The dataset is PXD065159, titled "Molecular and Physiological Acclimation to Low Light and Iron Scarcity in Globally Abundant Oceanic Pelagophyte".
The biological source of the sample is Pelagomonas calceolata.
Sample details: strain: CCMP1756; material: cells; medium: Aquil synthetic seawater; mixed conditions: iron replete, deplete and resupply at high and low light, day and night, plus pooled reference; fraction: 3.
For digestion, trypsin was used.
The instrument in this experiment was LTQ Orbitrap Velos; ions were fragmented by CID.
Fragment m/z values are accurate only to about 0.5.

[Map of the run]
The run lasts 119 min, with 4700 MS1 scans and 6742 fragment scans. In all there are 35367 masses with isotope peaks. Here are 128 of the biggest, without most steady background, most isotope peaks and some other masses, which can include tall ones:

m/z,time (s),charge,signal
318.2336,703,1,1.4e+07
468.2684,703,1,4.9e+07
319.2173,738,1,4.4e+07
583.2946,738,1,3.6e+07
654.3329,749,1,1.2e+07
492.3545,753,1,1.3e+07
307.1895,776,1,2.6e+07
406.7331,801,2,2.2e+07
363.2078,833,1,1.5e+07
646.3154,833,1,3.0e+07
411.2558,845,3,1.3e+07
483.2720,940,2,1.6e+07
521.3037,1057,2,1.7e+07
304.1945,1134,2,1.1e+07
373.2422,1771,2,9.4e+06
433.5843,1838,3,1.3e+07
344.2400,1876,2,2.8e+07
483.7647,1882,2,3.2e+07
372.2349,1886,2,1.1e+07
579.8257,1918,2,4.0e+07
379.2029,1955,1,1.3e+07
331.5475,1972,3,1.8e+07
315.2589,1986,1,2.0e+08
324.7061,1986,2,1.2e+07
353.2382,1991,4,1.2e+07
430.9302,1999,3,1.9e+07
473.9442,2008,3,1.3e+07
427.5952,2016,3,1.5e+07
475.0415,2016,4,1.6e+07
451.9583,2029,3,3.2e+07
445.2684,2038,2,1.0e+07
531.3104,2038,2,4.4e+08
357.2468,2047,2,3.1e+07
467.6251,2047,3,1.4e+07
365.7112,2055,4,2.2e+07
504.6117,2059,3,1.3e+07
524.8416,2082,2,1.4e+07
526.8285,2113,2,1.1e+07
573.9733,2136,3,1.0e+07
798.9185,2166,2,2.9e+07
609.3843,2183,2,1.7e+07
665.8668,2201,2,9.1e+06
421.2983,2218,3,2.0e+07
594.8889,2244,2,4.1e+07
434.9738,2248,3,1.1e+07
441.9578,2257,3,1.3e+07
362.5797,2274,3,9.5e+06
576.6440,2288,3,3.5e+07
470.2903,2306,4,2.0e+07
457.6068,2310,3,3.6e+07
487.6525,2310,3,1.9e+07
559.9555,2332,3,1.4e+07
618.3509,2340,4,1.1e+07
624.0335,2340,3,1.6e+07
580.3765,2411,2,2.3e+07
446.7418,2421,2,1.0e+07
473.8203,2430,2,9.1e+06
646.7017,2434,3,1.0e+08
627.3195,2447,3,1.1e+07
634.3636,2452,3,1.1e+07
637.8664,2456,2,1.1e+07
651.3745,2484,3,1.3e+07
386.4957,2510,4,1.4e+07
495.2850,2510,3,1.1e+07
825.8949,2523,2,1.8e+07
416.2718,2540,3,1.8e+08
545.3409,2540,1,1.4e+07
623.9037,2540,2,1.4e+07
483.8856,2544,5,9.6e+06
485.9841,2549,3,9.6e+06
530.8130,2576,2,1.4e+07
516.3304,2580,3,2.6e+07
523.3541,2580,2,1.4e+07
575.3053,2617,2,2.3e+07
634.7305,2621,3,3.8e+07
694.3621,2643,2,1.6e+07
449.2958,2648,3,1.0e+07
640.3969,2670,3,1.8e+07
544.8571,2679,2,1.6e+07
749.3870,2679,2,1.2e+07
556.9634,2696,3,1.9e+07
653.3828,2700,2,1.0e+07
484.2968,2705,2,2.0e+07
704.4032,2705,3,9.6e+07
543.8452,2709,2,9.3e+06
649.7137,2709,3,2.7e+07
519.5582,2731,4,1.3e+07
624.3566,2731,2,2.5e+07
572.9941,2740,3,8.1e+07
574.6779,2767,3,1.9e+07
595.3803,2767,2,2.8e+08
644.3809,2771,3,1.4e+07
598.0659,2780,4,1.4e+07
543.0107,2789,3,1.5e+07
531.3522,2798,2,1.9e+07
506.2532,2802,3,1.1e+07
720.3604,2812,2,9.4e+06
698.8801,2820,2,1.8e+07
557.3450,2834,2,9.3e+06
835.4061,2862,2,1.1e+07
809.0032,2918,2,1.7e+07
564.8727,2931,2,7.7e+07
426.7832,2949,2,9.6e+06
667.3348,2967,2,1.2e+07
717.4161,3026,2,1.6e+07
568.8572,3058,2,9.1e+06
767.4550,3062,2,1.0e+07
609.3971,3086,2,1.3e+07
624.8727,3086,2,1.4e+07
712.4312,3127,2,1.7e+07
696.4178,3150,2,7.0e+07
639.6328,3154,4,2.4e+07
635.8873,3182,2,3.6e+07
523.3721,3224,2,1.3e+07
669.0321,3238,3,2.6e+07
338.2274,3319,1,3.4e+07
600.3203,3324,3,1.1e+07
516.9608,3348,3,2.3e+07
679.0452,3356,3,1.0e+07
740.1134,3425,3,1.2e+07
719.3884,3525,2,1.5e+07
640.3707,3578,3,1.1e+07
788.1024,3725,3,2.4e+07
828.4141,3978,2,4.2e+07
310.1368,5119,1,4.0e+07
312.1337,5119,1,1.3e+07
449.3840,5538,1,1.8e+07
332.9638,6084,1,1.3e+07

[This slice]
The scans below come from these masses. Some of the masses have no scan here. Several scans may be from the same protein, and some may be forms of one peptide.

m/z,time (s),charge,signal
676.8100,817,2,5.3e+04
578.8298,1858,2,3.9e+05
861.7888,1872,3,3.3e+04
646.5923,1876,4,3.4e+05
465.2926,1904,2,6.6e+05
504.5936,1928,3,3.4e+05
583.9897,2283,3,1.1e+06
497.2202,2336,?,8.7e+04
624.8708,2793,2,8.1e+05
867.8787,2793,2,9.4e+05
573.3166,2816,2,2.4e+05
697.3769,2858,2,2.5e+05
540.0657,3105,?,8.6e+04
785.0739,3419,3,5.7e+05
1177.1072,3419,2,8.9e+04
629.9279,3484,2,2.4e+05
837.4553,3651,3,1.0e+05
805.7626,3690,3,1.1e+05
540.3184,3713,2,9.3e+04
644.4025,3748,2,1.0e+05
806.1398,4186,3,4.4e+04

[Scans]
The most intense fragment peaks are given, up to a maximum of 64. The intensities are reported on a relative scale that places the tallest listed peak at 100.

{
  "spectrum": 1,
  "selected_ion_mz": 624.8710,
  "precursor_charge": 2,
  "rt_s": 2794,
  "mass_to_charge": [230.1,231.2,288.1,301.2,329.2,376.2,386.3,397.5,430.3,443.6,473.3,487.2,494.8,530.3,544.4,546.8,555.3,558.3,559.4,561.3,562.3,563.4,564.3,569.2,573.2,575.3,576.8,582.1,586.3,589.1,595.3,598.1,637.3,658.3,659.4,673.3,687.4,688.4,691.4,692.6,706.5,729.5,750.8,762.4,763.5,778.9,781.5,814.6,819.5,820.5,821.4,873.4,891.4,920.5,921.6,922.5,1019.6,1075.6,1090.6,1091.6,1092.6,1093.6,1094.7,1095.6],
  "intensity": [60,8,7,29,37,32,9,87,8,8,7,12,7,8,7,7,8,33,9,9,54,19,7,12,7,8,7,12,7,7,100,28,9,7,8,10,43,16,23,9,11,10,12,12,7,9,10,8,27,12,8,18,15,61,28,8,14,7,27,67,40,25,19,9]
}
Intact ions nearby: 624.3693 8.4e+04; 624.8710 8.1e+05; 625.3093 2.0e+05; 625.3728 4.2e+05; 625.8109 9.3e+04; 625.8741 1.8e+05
Sequence: [TMT6plex]-VTGAEWK[TMT6plex]
Match probability: 99%
Alternatives: n/a
Protein: HMG box domain-containing protein (PCAL00307_LOCUS16760, A0A7S4EB86)
Assigned peaks: 376.2 (y1); 562.3 (y2); 691.4 (y3); 762.4 (y4); 819.5 (y5); 920.5 (y6); 329.2 (b1); 430.3 (b2); 487.2 (b3); 558.3 (b4); 687.4 (b5); 873.4 (b6); 544.4 (y2-H2O); 301.2 (a1); 530.3 (a4); 659.4 (a5); 559.4 (b4 isotope); 563.4 (y2 isotope); 688.4 (b5 isotope); 763.5 (y4 isotope); 820.5 (y5 isotope); 921.6 (y6 isotope)

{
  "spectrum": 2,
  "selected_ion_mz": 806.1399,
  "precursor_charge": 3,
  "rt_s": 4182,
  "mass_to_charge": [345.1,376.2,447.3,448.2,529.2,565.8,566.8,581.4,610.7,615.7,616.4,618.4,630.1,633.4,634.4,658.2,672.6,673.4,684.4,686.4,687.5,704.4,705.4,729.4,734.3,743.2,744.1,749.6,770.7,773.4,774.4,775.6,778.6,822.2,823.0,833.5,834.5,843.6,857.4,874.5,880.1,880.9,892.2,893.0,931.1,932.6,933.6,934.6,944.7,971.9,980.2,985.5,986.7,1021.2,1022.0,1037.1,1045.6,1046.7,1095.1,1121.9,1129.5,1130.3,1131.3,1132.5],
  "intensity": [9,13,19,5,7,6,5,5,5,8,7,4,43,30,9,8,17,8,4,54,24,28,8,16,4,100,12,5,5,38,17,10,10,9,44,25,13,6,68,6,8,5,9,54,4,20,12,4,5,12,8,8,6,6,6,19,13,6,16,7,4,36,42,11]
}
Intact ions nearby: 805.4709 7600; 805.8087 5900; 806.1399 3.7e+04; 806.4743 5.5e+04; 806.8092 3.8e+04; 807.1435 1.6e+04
Sequence: [TMT6plex]-DLAEDK[TMT6plex]QLLVEAWAK[TMT6plex]
Match probability: 99%
Alternatives: n/a
Protein: RIIa domain-containing protein (PECAL_2P18280, A0A8J2SF79)
Assigned peaks: 376.2 (y1); 447.3 (y2); 633.4 (y3); 704.4 (y4); 833.5 (y5); 932.6 (y6); 1045.6 (y7); 880.1 (y11++); 944.7 (y12++); 980.2 (y13++); 1037.1 (y14++); 345.1 (b1); 658.2 (b4); 773.4 (b5); 565.8 (b6++); 743.2 (b9++); 857.4 (b11++); 893.0 (b12++); 985.5 (b13++); 1021.2 (b14++); 616.4 (y3-NH3); 630.1 (b7++ or y12+++); 686.4 (b8++ or y4-H2O); 448.2 (y2 isotope); 634.4 (y3 isotope); 705.4 (y4 isotope); 774.4 (b5 isotope); 834.5 (y5 isotope); 933.6 (y6 isotope); 1046.7 (y7 isotope)

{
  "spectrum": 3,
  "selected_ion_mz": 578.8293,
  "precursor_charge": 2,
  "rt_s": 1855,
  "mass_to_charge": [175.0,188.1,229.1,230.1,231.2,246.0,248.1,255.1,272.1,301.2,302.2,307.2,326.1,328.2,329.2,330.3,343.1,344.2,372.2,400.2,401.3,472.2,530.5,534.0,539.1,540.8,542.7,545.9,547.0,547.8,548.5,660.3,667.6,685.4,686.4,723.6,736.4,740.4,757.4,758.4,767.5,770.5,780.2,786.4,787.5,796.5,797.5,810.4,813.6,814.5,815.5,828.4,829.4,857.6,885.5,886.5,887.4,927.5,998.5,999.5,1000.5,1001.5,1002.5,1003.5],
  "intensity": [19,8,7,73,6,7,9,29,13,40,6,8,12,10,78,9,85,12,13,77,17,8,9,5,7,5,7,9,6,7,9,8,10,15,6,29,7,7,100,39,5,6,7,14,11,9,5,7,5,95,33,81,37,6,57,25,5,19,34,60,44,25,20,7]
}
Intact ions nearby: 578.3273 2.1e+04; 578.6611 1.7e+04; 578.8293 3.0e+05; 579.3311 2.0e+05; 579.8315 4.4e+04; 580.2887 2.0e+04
Sequence: [TMT6plex]-VAPSTEAPR
Match probability: 99%
Alternatives: n/a
Protein: Hydroxymethylglutaryl-CoA synthase (PECAL_1P11190, A0A8J2WE60)
Assigned peaks: 175.0 (y1); 272.1 (y2); 343.1 (y3); 472.2 (y4); 660.3 (y6); 757.4 (y7); 828.4 (y8); 329.2 (b1); 400.2 (b2); 685.4 (b5); 814.5 (b6); 885.5 (b7); 255.1 (y2-NH3); 326.1 (y3-NH3); 740.4 (y7-NH3); 810.4 (y8-H2O); 796.5 (b6-H2O); 301.2 (a1); 372.2 (a2); 786.4 (a6); 401.3 (b2 isotope); 686.4 (b5 isotope); 758.4 (y7 isotope); 797.5 (b6-H2O isotope); 815.5 (b6 isotope); 829.4 (y8 isotope); 886.5 (b7 isotope)

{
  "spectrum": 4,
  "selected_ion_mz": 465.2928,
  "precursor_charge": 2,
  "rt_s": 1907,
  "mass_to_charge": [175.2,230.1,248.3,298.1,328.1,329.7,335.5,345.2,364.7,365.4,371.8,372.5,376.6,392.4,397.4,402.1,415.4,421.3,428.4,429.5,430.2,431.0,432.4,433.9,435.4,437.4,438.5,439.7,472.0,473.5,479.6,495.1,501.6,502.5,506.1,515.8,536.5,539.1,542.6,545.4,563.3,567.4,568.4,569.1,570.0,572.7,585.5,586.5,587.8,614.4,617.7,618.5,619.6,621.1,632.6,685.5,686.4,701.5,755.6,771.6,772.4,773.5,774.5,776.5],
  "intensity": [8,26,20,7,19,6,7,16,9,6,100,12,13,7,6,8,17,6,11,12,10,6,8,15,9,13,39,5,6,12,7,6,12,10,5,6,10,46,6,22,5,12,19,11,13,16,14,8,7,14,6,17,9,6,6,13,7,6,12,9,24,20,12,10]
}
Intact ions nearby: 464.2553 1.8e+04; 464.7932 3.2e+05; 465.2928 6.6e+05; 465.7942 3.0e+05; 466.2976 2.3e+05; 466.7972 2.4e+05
Sequence: unknown

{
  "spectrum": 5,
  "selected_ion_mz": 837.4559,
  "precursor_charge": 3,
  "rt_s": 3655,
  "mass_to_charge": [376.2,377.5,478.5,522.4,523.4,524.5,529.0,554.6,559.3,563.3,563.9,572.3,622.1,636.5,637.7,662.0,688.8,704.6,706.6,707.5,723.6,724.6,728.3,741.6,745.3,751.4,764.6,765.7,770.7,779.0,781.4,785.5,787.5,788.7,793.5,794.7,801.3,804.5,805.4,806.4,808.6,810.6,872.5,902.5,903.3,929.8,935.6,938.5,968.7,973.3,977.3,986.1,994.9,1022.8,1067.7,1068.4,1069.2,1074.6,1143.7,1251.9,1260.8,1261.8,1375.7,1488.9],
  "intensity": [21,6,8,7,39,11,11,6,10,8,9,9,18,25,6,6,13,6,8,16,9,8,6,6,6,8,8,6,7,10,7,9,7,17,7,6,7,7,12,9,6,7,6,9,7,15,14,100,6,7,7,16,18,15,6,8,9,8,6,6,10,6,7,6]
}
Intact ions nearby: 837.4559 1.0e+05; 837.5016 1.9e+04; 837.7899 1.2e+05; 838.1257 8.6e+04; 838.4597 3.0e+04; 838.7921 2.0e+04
Sequence: [TMT6plex]-LAANDASTTSVDLSNNALFK[TMT6plex]
Match probability: 99%
Alternatives: n/a
Protein: Uncharacterized protein (PCAL00307_LOCUS22246, A0A7S4A805)
Assigned peaks: 376.2 (y1); 523.4 (y2); 636.5 (y3); 707.5 (y4); 935.6 (y6); 1022.8 (y7); 785.5 (b6); 872.5 (b7); 1074.6 (b9); 1260.8 (b11); 1375.7 (b12); 688.8 (b12++); 1488.9 (b13); 788.7 (b14++); 902.5 (b16++); 994.9 (b18++); 804.5 (y5-NH3); 1143.7 (b10-H2O); 572.3 (b10-H2O++); 622.1 (b11-H2O++); 524.5 (y2 isotope); 1261.8 (b11 isotope)

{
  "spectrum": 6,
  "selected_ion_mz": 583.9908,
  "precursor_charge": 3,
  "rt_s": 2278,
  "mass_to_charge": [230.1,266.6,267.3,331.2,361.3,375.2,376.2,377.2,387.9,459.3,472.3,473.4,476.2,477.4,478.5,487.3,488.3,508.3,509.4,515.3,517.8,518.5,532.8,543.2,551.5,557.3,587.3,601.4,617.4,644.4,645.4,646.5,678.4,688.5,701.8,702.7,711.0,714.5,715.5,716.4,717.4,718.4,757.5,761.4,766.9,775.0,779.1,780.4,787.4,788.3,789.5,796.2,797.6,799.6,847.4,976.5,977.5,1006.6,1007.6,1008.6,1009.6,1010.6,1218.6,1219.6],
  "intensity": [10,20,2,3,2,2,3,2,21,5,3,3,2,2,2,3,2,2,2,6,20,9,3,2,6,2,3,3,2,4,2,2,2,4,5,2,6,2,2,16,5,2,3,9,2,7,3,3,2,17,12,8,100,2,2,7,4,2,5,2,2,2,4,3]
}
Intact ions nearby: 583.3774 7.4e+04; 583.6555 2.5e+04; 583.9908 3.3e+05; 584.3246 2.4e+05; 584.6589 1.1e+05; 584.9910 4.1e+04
Sequence: [TMT6plex]-TQQEMELEK[TMT6plex]R
Match probability: 99%
Alternatives: n/a
Protein: Prefoldin subunit 2 (PECAL_2P11240, A0A8J2SCU4)
Assigned peaks: 266.6 (y2++); 387.9 (y4++); 517.8 (y6++); 646.5 (y8++); 459.3 (b2); 230.1 (b2++); 587.3 (b3); 716.4 (b4); 847.4 (b5); 976.5 (b6); 1218.6 (b8); 788.3 (b9++); 644.4 (y3-NH3); 757.5 (y4-NH3); 645.4 (y3-NH3 isotope); 717.4 (b4 isotope); 977.5 (b6 isotope); 1219.6 (b8 isotope)

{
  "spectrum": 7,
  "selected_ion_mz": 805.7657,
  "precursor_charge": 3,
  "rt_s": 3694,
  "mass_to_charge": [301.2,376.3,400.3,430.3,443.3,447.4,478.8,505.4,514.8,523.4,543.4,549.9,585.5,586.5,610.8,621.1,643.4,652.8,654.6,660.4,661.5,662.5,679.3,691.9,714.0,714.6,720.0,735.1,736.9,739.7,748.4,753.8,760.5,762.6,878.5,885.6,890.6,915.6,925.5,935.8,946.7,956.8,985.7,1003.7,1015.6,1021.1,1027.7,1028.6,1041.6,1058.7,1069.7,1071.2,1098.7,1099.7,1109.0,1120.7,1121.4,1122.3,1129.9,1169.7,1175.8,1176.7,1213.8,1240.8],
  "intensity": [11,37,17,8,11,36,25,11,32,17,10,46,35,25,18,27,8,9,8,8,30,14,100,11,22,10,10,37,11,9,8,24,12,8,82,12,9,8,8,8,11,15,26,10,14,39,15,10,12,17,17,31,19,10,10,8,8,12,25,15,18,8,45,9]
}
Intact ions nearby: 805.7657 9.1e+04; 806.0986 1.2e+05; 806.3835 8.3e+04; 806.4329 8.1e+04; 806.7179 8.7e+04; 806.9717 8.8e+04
Sequence: [TMT6plex]-GALDEAVAAAAAGDDQVDVAK[TMT6plex]
Match probability: 98%
Alternatives: n/a
Protein: Uncharacterized protein (PCAL00307_LOCUS22382, A0A7S4A8A1)
Assigned peaks: 376.3 (y1); 447.4 (y2); 661.5 (y4); 760.5 (y5); 1003.7 (y7); 1175.8 (y9); 915.6 (y17++); 885.6 (b7); 1027.7 (b9); 1098.7 (b10); 549.9 (b10++); 1169.7 (b11); 585.5 (b11++); 1240.8 (b12); 621.1 (b12++); 935.8 (b18++); 643.4 (y4-H2O); 662.5 (y4 isotope); 1028.6 (b9 isotope); 1099.7 (b10 isotope); 1176.7 (y9 isotope)

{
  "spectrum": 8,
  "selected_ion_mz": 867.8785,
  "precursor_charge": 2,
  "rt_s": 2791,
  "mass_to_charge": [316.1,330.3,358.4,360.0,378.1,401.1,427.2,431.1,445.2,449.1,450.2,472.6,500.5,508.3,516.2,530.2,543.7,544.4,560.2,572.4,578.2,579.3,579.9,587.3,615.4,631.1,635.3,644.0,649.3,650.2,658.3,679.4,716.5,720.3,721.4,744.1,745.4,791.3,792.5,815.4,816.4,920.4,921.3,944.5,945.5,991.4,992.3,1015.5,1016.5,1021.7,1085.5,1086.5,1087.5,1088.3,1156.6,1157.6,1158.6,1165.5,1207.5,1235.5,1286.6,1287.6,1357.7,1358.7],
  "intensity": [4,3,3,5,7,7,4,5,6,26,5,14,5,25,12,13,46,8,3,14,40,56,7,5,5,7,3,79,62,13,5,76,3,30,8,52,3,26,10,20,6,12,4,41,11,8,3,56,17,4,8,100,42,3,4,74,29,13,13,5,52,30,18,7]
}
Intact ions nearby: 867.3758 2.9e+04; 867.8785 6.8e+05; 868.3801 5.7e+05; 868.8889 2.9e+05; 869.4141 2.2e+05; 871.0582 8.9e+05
Sequence: [TMT6plex]-QAADEAEAAAEAEDD
Match probability: 99%
Alternatives: n/a
Protein: RIIa domain-containing protein (PECAL_2P18280, A0A8J2SF79)
Assigned peaks: 378.1 (y3); 449.1 (y4); 578.2 (y5); 649.3 (y6); 720.3 (y7); 791.3 (y8); 920.4 (y9); 991.4 (y10); 1235.5 (y12); 358.4 (b1); 500.5 (b3); 615.4 (b4); 815.4 (b6); 944.5 (b7); 1015.5 (b8); 1086.5 (b9); 1157.6 (b10); 1286.6 (b11); 1357.7 (b12); 360.0 (y3-H2O); 431.1 (y4-H2O); 560.2 (y5-H2O); 631.1 (y6-H2O); 330.3 (a1); 587.3 (a4); 716.5 (a5); 450.2 (y4 isotope); 650.2 (y6 isotope); 721.4 (y7 isotope); 792.5 (y8 isotope); 816.4 (b6 isotope); 921.3 (y9 isotope); 945.5 (b7 isotope); 992.3 (y10 isotope); 1016.5 (b8 isotope); 1087.5 (b9 isotope); 1158.6 (b10 isotope); 1287.6 (b11 isotope); 1358.7 (b12 isotope)

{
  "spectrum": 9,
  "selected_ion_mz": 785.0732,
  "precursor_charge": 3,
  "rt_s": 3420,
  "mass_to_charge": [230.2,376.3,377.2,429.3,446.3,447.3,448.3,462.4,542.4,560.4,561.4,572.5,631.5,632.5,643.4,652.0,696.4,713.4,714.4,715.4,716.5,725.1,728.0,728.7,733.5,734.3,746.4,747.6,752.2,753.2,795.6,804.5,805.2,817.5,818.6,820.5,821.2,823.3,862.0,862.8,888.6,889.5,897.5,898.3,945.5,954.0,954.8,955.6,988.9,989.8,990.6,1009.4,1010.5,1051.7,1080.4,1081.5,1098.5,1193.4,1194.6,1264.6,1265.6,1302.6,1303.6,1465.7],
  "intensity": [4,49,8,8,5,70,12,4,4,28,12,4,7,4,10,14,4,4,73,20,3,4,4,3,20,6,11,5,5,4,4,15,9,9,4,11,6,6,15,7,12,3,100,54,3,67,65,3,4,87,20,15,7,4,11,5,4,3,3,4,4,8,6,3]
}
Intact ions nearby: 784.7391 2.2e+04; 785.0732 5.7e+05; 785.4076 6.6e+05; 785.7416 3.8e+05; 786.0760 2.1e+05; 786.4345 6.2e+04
Sequence: [TMT6plex]-AAAEAAPGDDGFYAADALAK[TMT6plex]
Match probability: 99%
Alternatives: n/a
Protein: RIIa domain-containing protein (PECAL_2P18280, A0A8J2SF79)
Assigned peaks: 376.3 (y1); 447.3 (y2); 560.4 (y3); 631.5 (y4); 746.4 (y5); 817.5 (y6); 888.6 (y7); 1051.7 (y8); 820.5 (y14++); 572.5 (b4); 643.4 (b5); 714.4 (b6); 1098.5 (b10); 1302.6 (b12); 652.0 (b12++); 1465.7 (b13); 733.5 (b13++); 804.5 (b15++); 862.0 (b16++); 897.5 (b17++); 954.0 (b18++); 989.8 (b19++); 429.3 (y2-H2O); 542.4 (y3-H2O); 696.4 (b6-H2O); 1080.4 (b10-H2O); 795.6 (b15-H2O++); 377.2 (y1 isotope); 448.3 (y2 isotope); 561.4 (y3 isotope); 632.5 (y4 isotope); 715.4 (b6 isotope); 747.6 (y5 isotope); 818.6 (y6 isotope); 889.5 (y7 isotope); 1081.5 (b10-H2O isotope); 1303.6 (b12 isotope)

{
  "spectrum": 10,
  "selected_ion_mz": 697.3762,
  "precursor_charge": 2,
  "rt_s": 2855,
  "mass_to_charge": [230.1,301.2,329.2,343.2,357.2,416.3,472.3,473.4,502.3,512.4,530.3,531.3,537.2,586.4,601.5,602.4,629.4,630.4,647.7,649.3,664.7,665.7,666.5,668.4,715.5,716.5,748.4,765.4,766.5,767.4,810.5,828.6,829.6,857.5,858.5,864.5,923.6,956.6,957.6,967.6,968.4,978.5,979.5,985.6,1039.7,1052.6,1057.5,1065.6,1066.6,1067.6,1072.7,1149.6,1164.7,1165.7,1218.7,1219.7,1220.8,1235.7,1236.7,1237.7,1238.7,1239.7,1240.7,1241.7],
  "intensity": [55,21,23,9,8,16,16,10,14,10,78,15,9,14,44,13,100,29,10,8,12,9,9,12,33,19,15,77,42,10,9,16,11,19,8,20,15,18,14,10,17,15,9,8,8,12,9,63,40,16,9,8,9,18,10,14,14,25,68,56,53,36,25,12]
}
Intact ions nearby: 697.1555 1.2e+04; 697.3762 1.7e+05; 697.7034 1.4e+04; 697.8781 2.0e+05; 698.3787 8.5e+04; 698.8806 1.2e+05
Sequence: [TMT6plex]-VSNVPMQSFR
Match probability: 99%
Alternatives: n/a
Protein: RRM domain-containing protein (PECAL_1P18210, A0A8J2S626)
Assigned peaks: 668.4 (y5); 765.4 (y6); 864.5 (y7); 978.5 (y8); 1065.6 (y9); 329.2 (b1); 416.3 (b2); 530.3 (b3); 629.4 (b4); 857.5 (b6); 985.6 (b7); 1072.7 (b8); 1219.7 (b9); 748.4 (y6-NH3); 512.4 (b3-H2O); 967.6 (b7-H2O); 301.2 (a1); 502.3 (a3); 601.5 (a4); 531.3 (b3 isotope); 630.4 (b4 isotope); 766.5 (y6 isotope); 858.5 (b6 isotope); 979.5 (y8 isotope); 1066.6 (y9 isotope); 1220.8 (b9 isotope)

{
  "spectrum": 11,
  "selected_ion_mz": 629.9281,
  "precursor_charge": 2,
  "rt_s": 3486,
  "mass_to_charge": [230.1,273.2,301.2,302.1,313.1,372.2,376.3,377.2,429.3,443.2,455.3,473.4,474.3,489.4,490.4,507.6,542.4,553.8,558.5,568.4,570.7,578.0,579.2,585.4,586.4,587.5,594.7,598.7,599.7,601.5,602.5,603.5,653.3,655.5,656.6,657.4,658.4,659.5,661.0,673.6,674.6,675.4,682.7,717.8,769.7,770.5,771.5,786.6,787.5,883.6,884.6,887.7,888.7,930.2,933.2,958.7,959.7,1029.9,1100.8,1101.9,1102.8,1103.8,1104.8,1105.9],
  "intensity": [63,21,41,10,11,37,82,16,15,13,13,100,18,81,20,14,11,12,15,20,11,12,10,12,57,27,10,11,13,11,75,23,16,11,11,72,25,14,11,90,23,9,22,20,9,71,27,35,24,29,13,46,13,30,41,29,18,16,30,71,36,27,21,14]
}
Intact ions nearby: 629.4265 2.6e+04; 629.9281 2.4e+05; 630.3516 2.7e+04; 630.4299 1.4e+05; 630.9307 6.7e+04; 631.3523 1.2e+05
Sequence: [TMT6plex]-AATLALLK[TMT6plex]
Match probability: 99%
Alternatives: n/a
Protein: WWE domain-containing protein (PECAL_2P10700, A0A8J2SI35)
Assigned peaks: 376.3 (y1); 489.4 (y2); 602.5 (y3); 673.6 (y4); 786.6 (y5); 887.7 (y6); 958.7 (y7); 301.2 (b1); 372.2 (b2); 473.4 (b3); 586.4 (b4); 657.4 (b5); 770.5 (b6); 883.6 (b7); 585.4 (y3-NH3); 455.3 (b3-H2O); 568.4 (b4-H2O); 273.2 (a1); 377.2 (y1 isotope); 474.3 (b3 isotope); 490.4 (y2 isotope); 587.5 (b4 isotope); 603.5 (y3 isotope); 658.4 (b5 isotope); 674.6 (y4 isotope); 771.5 (b6 isotope); 884.6 (b7 isotope); 888.7 (y6 isotope); 959.7 (y7 isotope)

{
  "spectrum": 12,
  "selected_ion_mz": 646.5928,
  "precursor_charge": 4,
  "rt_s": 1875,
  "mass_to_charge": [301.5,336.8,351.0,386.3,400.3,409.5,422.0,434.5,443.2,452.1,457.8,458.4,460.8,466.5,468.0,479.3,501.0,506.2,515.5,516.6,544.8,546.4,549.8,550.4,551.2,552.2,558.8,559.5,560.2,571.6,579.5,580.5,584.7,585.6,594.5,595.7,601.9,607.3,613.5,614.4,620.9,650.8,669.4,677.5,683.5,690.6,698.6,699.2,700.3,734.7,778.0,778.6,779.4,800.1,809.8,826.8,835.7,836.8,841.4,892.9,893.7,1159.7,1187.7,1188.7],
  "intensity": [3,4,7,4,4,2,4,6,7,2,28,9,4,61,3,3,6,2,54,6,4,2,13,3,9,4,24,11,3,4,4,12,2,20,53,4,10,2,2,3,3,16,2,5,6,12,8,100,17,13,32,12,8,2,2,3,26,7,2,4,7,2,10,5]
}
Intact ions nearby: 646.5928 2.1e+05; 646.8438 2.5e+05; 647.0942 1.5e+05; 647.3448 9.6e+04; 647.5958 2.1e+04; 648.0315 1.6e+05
Sequence: [TMT6plex]-RTAAAVDDSAPPTTAASATRPGGGR
Match probability: 99%
Alternatives: n/a
Protein: Casein kinase I (PECAL_4P00170, A0A8J2SU31)
Assigned peaks: 443.2 (y5); 551.2 (y12++); 601.9 (y13++); 650.8 (y14++); 699.2 (y15++); 466.5 (y15+++); 734.7 (y16++); 778.0 (y17++); 835.7 (y18++); 892.9 (y19++); 457.8 (b7++); 515.5 (b8++); 558.8 (b9++); 1187.7 (b10); 594.5 (b10++); 841.4 (y9-NH3); 1188.7 (b10 isotope)

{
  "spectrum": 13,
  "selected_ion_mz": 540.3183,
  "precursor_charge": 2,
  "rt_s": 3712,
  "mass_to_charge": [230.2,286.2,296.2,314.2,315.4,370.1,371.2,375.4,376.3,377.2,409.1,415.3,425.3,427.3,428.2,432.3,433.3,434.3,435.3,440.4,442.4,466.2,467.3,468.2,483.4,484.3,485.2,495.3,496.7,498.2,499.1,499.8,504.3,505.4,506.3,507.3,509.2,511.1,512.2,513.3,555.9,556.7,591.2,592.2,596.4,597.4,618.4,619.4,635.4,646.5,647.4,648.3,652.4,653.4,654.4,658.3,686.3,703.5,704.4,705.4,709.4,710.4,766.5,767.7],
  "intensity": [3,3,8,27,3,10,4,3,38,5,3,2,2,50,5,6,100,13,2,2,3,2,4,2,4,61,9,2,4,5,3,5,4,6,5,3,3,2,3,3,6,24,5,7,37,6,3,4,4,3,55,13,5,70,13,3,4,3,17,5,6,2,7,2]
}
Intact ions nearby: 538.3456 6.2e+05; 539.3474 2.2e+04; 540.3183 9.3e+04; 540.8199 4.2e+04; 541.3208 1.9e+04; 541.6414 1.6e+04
Sequence: [Acetyl]-ASLLGYGK[TMT6plex]
Match probability: 99%
Alternatives: n/a
Protein: Vacuolar protein sorting-associated protein 26 (PCAL00307_LOCUS1466, A0A6S8R4Z0)
Assigned peaks: 376.3 (y1); 433.3 (y2); 596.4 (y3); 653.4 (y4); 766.5 (y5); 314.2 (b3); 427.3 (b4); 484.3 (b5); 647.4 (b6); 704.4 (b7); 415.3 (y2-H2O); 296.2 (b3-H2O); 286.2 (a3); 377.2 (y1 isotope); 428.2 (b4 isotope); 434.3 (y2 isotope); 485.2 (b5 isotope); 597.4 (y3 isotope); 648.3 (b6 isotope); 654.4 (y4 isotope); 705.4 (b7 isotope)

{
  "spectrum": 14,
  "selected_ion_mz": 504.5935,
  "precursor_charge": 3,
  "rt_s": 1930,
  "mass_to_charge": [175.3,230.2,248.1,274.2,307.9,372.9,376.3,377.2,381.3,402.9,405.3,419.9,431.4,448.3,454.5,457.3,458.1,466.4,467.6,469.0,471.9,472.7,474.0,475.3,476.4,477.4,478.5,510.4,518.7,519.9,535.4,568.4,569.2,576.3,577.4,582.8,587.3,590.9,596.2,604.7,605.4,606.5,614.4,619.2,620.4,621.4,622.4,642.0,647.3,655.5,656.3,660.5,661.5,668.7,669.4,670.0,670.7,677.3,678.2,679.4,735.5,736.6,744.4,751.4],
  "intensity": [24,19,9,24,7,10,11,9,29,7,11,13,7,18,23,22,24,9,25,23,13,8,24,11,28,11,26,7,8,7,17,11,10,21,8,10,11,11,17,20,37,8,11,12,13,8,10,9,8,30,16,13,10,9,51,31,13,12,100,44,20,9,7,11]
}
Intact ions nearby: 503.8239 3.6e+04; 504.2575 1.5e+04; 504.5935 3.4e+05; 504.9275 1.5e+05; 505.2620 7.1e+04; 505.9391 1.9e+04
Sequence: [TMT6plex]-FASSEREATER
Match probability: 99%
Alternatives: n/a
Protein: Zinc finger PHD-type domain-containing protein (PECAL_3P14220, A0A8J2SPN5)
Assigned peaks: 175.3 (y1); 405.3 (y3); 476.4 (y4); 605.4 (y5); 381.3 (y6++); 568.4 (y10++); 448.3 (b2); 535.4 (b3); 622.4 (b4); 751.4 (b5); 376.3 (b5++); 454.5 (b6++); 669.4 (b10++); 744.4 (y6-NH3); 431.4 (b2-NH3); 477.4 (y4 isotope); 606.5 (y5 isotope)

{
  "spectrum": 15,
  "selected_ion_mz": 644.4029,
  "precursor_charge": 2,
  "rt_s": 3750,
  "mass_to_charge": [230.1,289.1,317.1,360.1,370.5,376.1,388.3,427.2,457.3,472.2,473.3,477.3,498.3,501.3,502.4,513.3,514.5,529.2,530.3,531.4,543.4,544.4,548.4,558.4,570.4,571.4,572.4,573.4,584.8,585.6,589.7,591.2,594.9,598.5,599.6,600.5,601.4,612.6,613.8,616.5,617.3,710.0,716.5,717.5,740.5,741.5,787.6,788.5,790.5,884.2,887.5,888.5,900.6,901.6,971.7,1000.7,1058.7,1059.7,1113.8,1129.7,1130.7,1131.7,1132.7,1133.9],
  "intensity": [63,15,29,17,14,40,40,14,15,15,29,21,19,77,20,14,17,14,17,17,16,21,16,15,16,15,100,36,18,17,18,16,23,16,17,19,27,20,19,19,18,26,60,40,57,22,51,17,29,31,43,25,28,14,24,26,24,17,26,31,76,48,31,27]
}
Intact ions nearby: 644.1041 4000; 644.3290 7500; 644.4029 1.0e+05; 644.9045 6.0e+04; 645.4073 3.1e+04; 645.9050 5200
Sequence: [TMT6plex]-SALAPAFLLR
Match probability: 99%
Alternatives: n/a
Protein: Spindle pole body component (PECAL_1P02540, A0A8J2S463)
Assigned peaks: 548.4 (y4); 716.5 (y6); 787.6 (y7); 900.6 (y8); 971.7 (y9); 317.1 (b1); 388.3 (b2); 501.3 (b3); 572.4 (b4); 740.5 (b6); 887.5 (b7); 1000.7 (b8); 1113.8 (b9); 530.3 (y4-H2O); 473.3 (a3); 544.4 (a4); 502.4 (b3 isotope); 573.4 (b4 isotope); 741.5 (b6 isotope); 788.5 (y7 isotope); 888.5 (b7 isotope); 901.6 (y8 isotope)

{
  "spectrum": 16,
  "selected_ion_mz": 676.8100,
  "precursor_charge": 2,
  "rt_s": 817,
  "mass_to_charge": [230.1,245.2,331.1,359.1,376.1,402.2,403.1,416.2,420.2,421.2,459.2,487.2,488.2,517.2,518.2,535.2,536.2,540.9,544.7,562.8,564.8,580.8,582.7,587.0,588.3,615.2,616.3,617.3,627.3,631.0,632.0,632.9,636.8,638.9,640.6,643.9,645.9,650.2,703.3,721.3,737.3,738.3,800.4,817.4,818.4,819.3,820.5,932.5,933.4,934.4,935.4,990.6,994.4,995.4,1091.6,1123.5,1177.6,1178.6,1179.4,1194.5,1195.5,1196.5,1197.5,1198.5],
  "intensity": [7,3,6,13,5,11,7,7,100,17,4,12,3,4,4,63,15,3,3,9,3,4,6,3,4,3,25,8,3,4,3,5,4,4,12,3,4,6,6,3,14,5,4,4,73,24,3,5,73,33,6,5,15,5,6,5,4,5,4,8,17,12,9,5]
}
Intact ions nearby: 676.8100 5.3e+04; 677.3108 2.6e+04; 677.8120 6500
Sequence: [TMT6plex]-EGAESDDGTSR
Match probability: 99%
Alternatives: n/a
Protein: Proline iminopeptidase (PECAL_2P16290, A0A8J2WZX0)
Assigned peaks: 420.2 (y4); 535.2 (y5); 650.2 (y6); 737.3 (y7); 994.4 (y10); 359.1 (b1); 416.2 (b2); 487.2 (b3); 616.3 (b4); 703.3 (b5); 818.4 (b6); 933.4 (b7); 1178.6 (b10); 245.2 (y2-NH3); 402.2 (y4-H2O); 517.2 (y5-H2O); 518.2 (y5-NH3); 800.4 (b6-H2O); 331.1 (a1); 459.2 (a3); 588.3 (a4); 421.2 (y4 isotope); 488.2 (b3 isotope); 536.2 (y5 isotope); 617.3 (b4 isotope); 738.3 (y7 isotope); 819.3 (b6 isotope); 934.4 (b7 isotope); 995.4 (y10 isotope)

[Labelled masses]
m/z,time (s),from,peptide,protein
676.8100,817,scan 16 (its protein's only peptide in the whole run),[TMT6plex]-EGAESDDGTSR,Proline iminopeptidase (A0A8J2WZX0) (rests on one peptide)
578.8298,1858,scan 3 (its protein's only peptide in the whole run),[TMT6plex]-VAPSTEAPR,Hydroxymethylglutaryl-CoA synthase (A0A8J2WE60) (rests on one peptide)
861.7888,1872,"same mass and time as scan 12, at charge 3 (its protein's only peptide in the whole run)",[TMT6plex]-RTAAAVDDSAPPTTAASATRPGGGR,Casein kinase I (A0A8J2SU31) (rests on one peptide)
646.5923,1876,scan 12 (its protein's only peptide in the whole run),[TMT6plex]-RTAAAVDDSAPPTTAASATRPGGGR,Casein kinase I (A0A8J2SU31) (rests on one peptide)
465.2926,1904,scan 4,unlabelled,-
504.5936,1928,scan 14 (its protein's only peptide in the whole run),[TMT6plex]-FASSEREATER,Zinc finger PHD-type domain-containing protein (A0A8J2SPN5) (rests on one peptide)
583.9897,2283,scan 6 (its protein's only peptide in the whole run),[TMT6plex]-TQQEMELEK[TMT6plex]R,Prefoldin subunit 2 (A0A8J2SCU4) (rests on one peptide)
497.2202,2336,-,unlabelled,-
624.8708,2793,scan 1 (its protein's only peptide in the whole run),[TMT6plex]-VTGAEWK[TMT6plex],HMG box domain-containing protein (A0A7S4EB86) (rests on one peptide)
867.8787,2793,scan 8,[TMT6plex]-QAADEAEAAAEAEDD,RIIa domain-containing protein (A0A8J2SF79)
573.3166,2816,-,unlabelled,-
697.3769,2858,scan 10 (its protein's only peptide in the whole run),[TMT6plex]-VSNVPMQSFR,RRM domain-containing protein (A0A8J2S626) (rests on one peptide)
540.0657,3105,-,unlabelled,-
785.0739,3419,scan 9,[TMT6plex]-AAAEAAPGDDGFYAADALAK[TMT6plex],RIIa domain-containing protein (A0A8J2SF79)
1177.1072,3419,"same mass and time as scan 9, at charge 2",[TMT6plex]-AAAEAAPGDDGFYAADALAK[TMT6plex],RIIa domain-containing protein (A0A8J2SF79)
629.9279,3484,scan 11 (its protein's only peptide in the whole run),[TMT6plex]-AATLALLK[TMT6plex],WWE domain-containing protein (A0A8J2SI35) (rests on one peptide)
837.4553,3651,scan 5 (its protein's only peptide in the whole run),[TMT6plex]-LAANDASTTSVDLSNNALFK[TMT6plex],Uncharacterized protein (A0A7S4A805) (rests on one peptide)
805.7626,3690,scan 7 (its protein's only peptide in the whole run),[TMT6plex]-GALDEAVAAAAAGDDQVDVAK[TMT6plex],Uncharacterized protein (A0A7S4A8A1) (rests on one peptide)
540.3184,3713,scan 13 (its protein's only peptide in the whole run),[Acetyl]-ASLLGYGK[TMT6plex],Vacuolar protein sorting-associated protein 26 (A0A6S8R4Z0) (rests on one peptide)
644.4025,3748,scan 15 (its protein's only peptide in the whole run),[TMT6plex]-SALAPAFLLR,Spindle pole body component (A0A8J2S463) (rests on one peptide)
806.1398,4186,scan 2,[TMT6plex]-DLAEDK[TMT6plex]QLLVEAWAK[TMT6plex],RIIa domain-containing protein (A0A8J2SF79)

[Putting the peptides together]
- Scans 2, 8 and 9: 3 peptides of RIIa domain-containing protein (PECAL_2P18280, A0A8J2SF79). These scans cover residues 370-384, 561-580 and 600-614 of its 614 residues.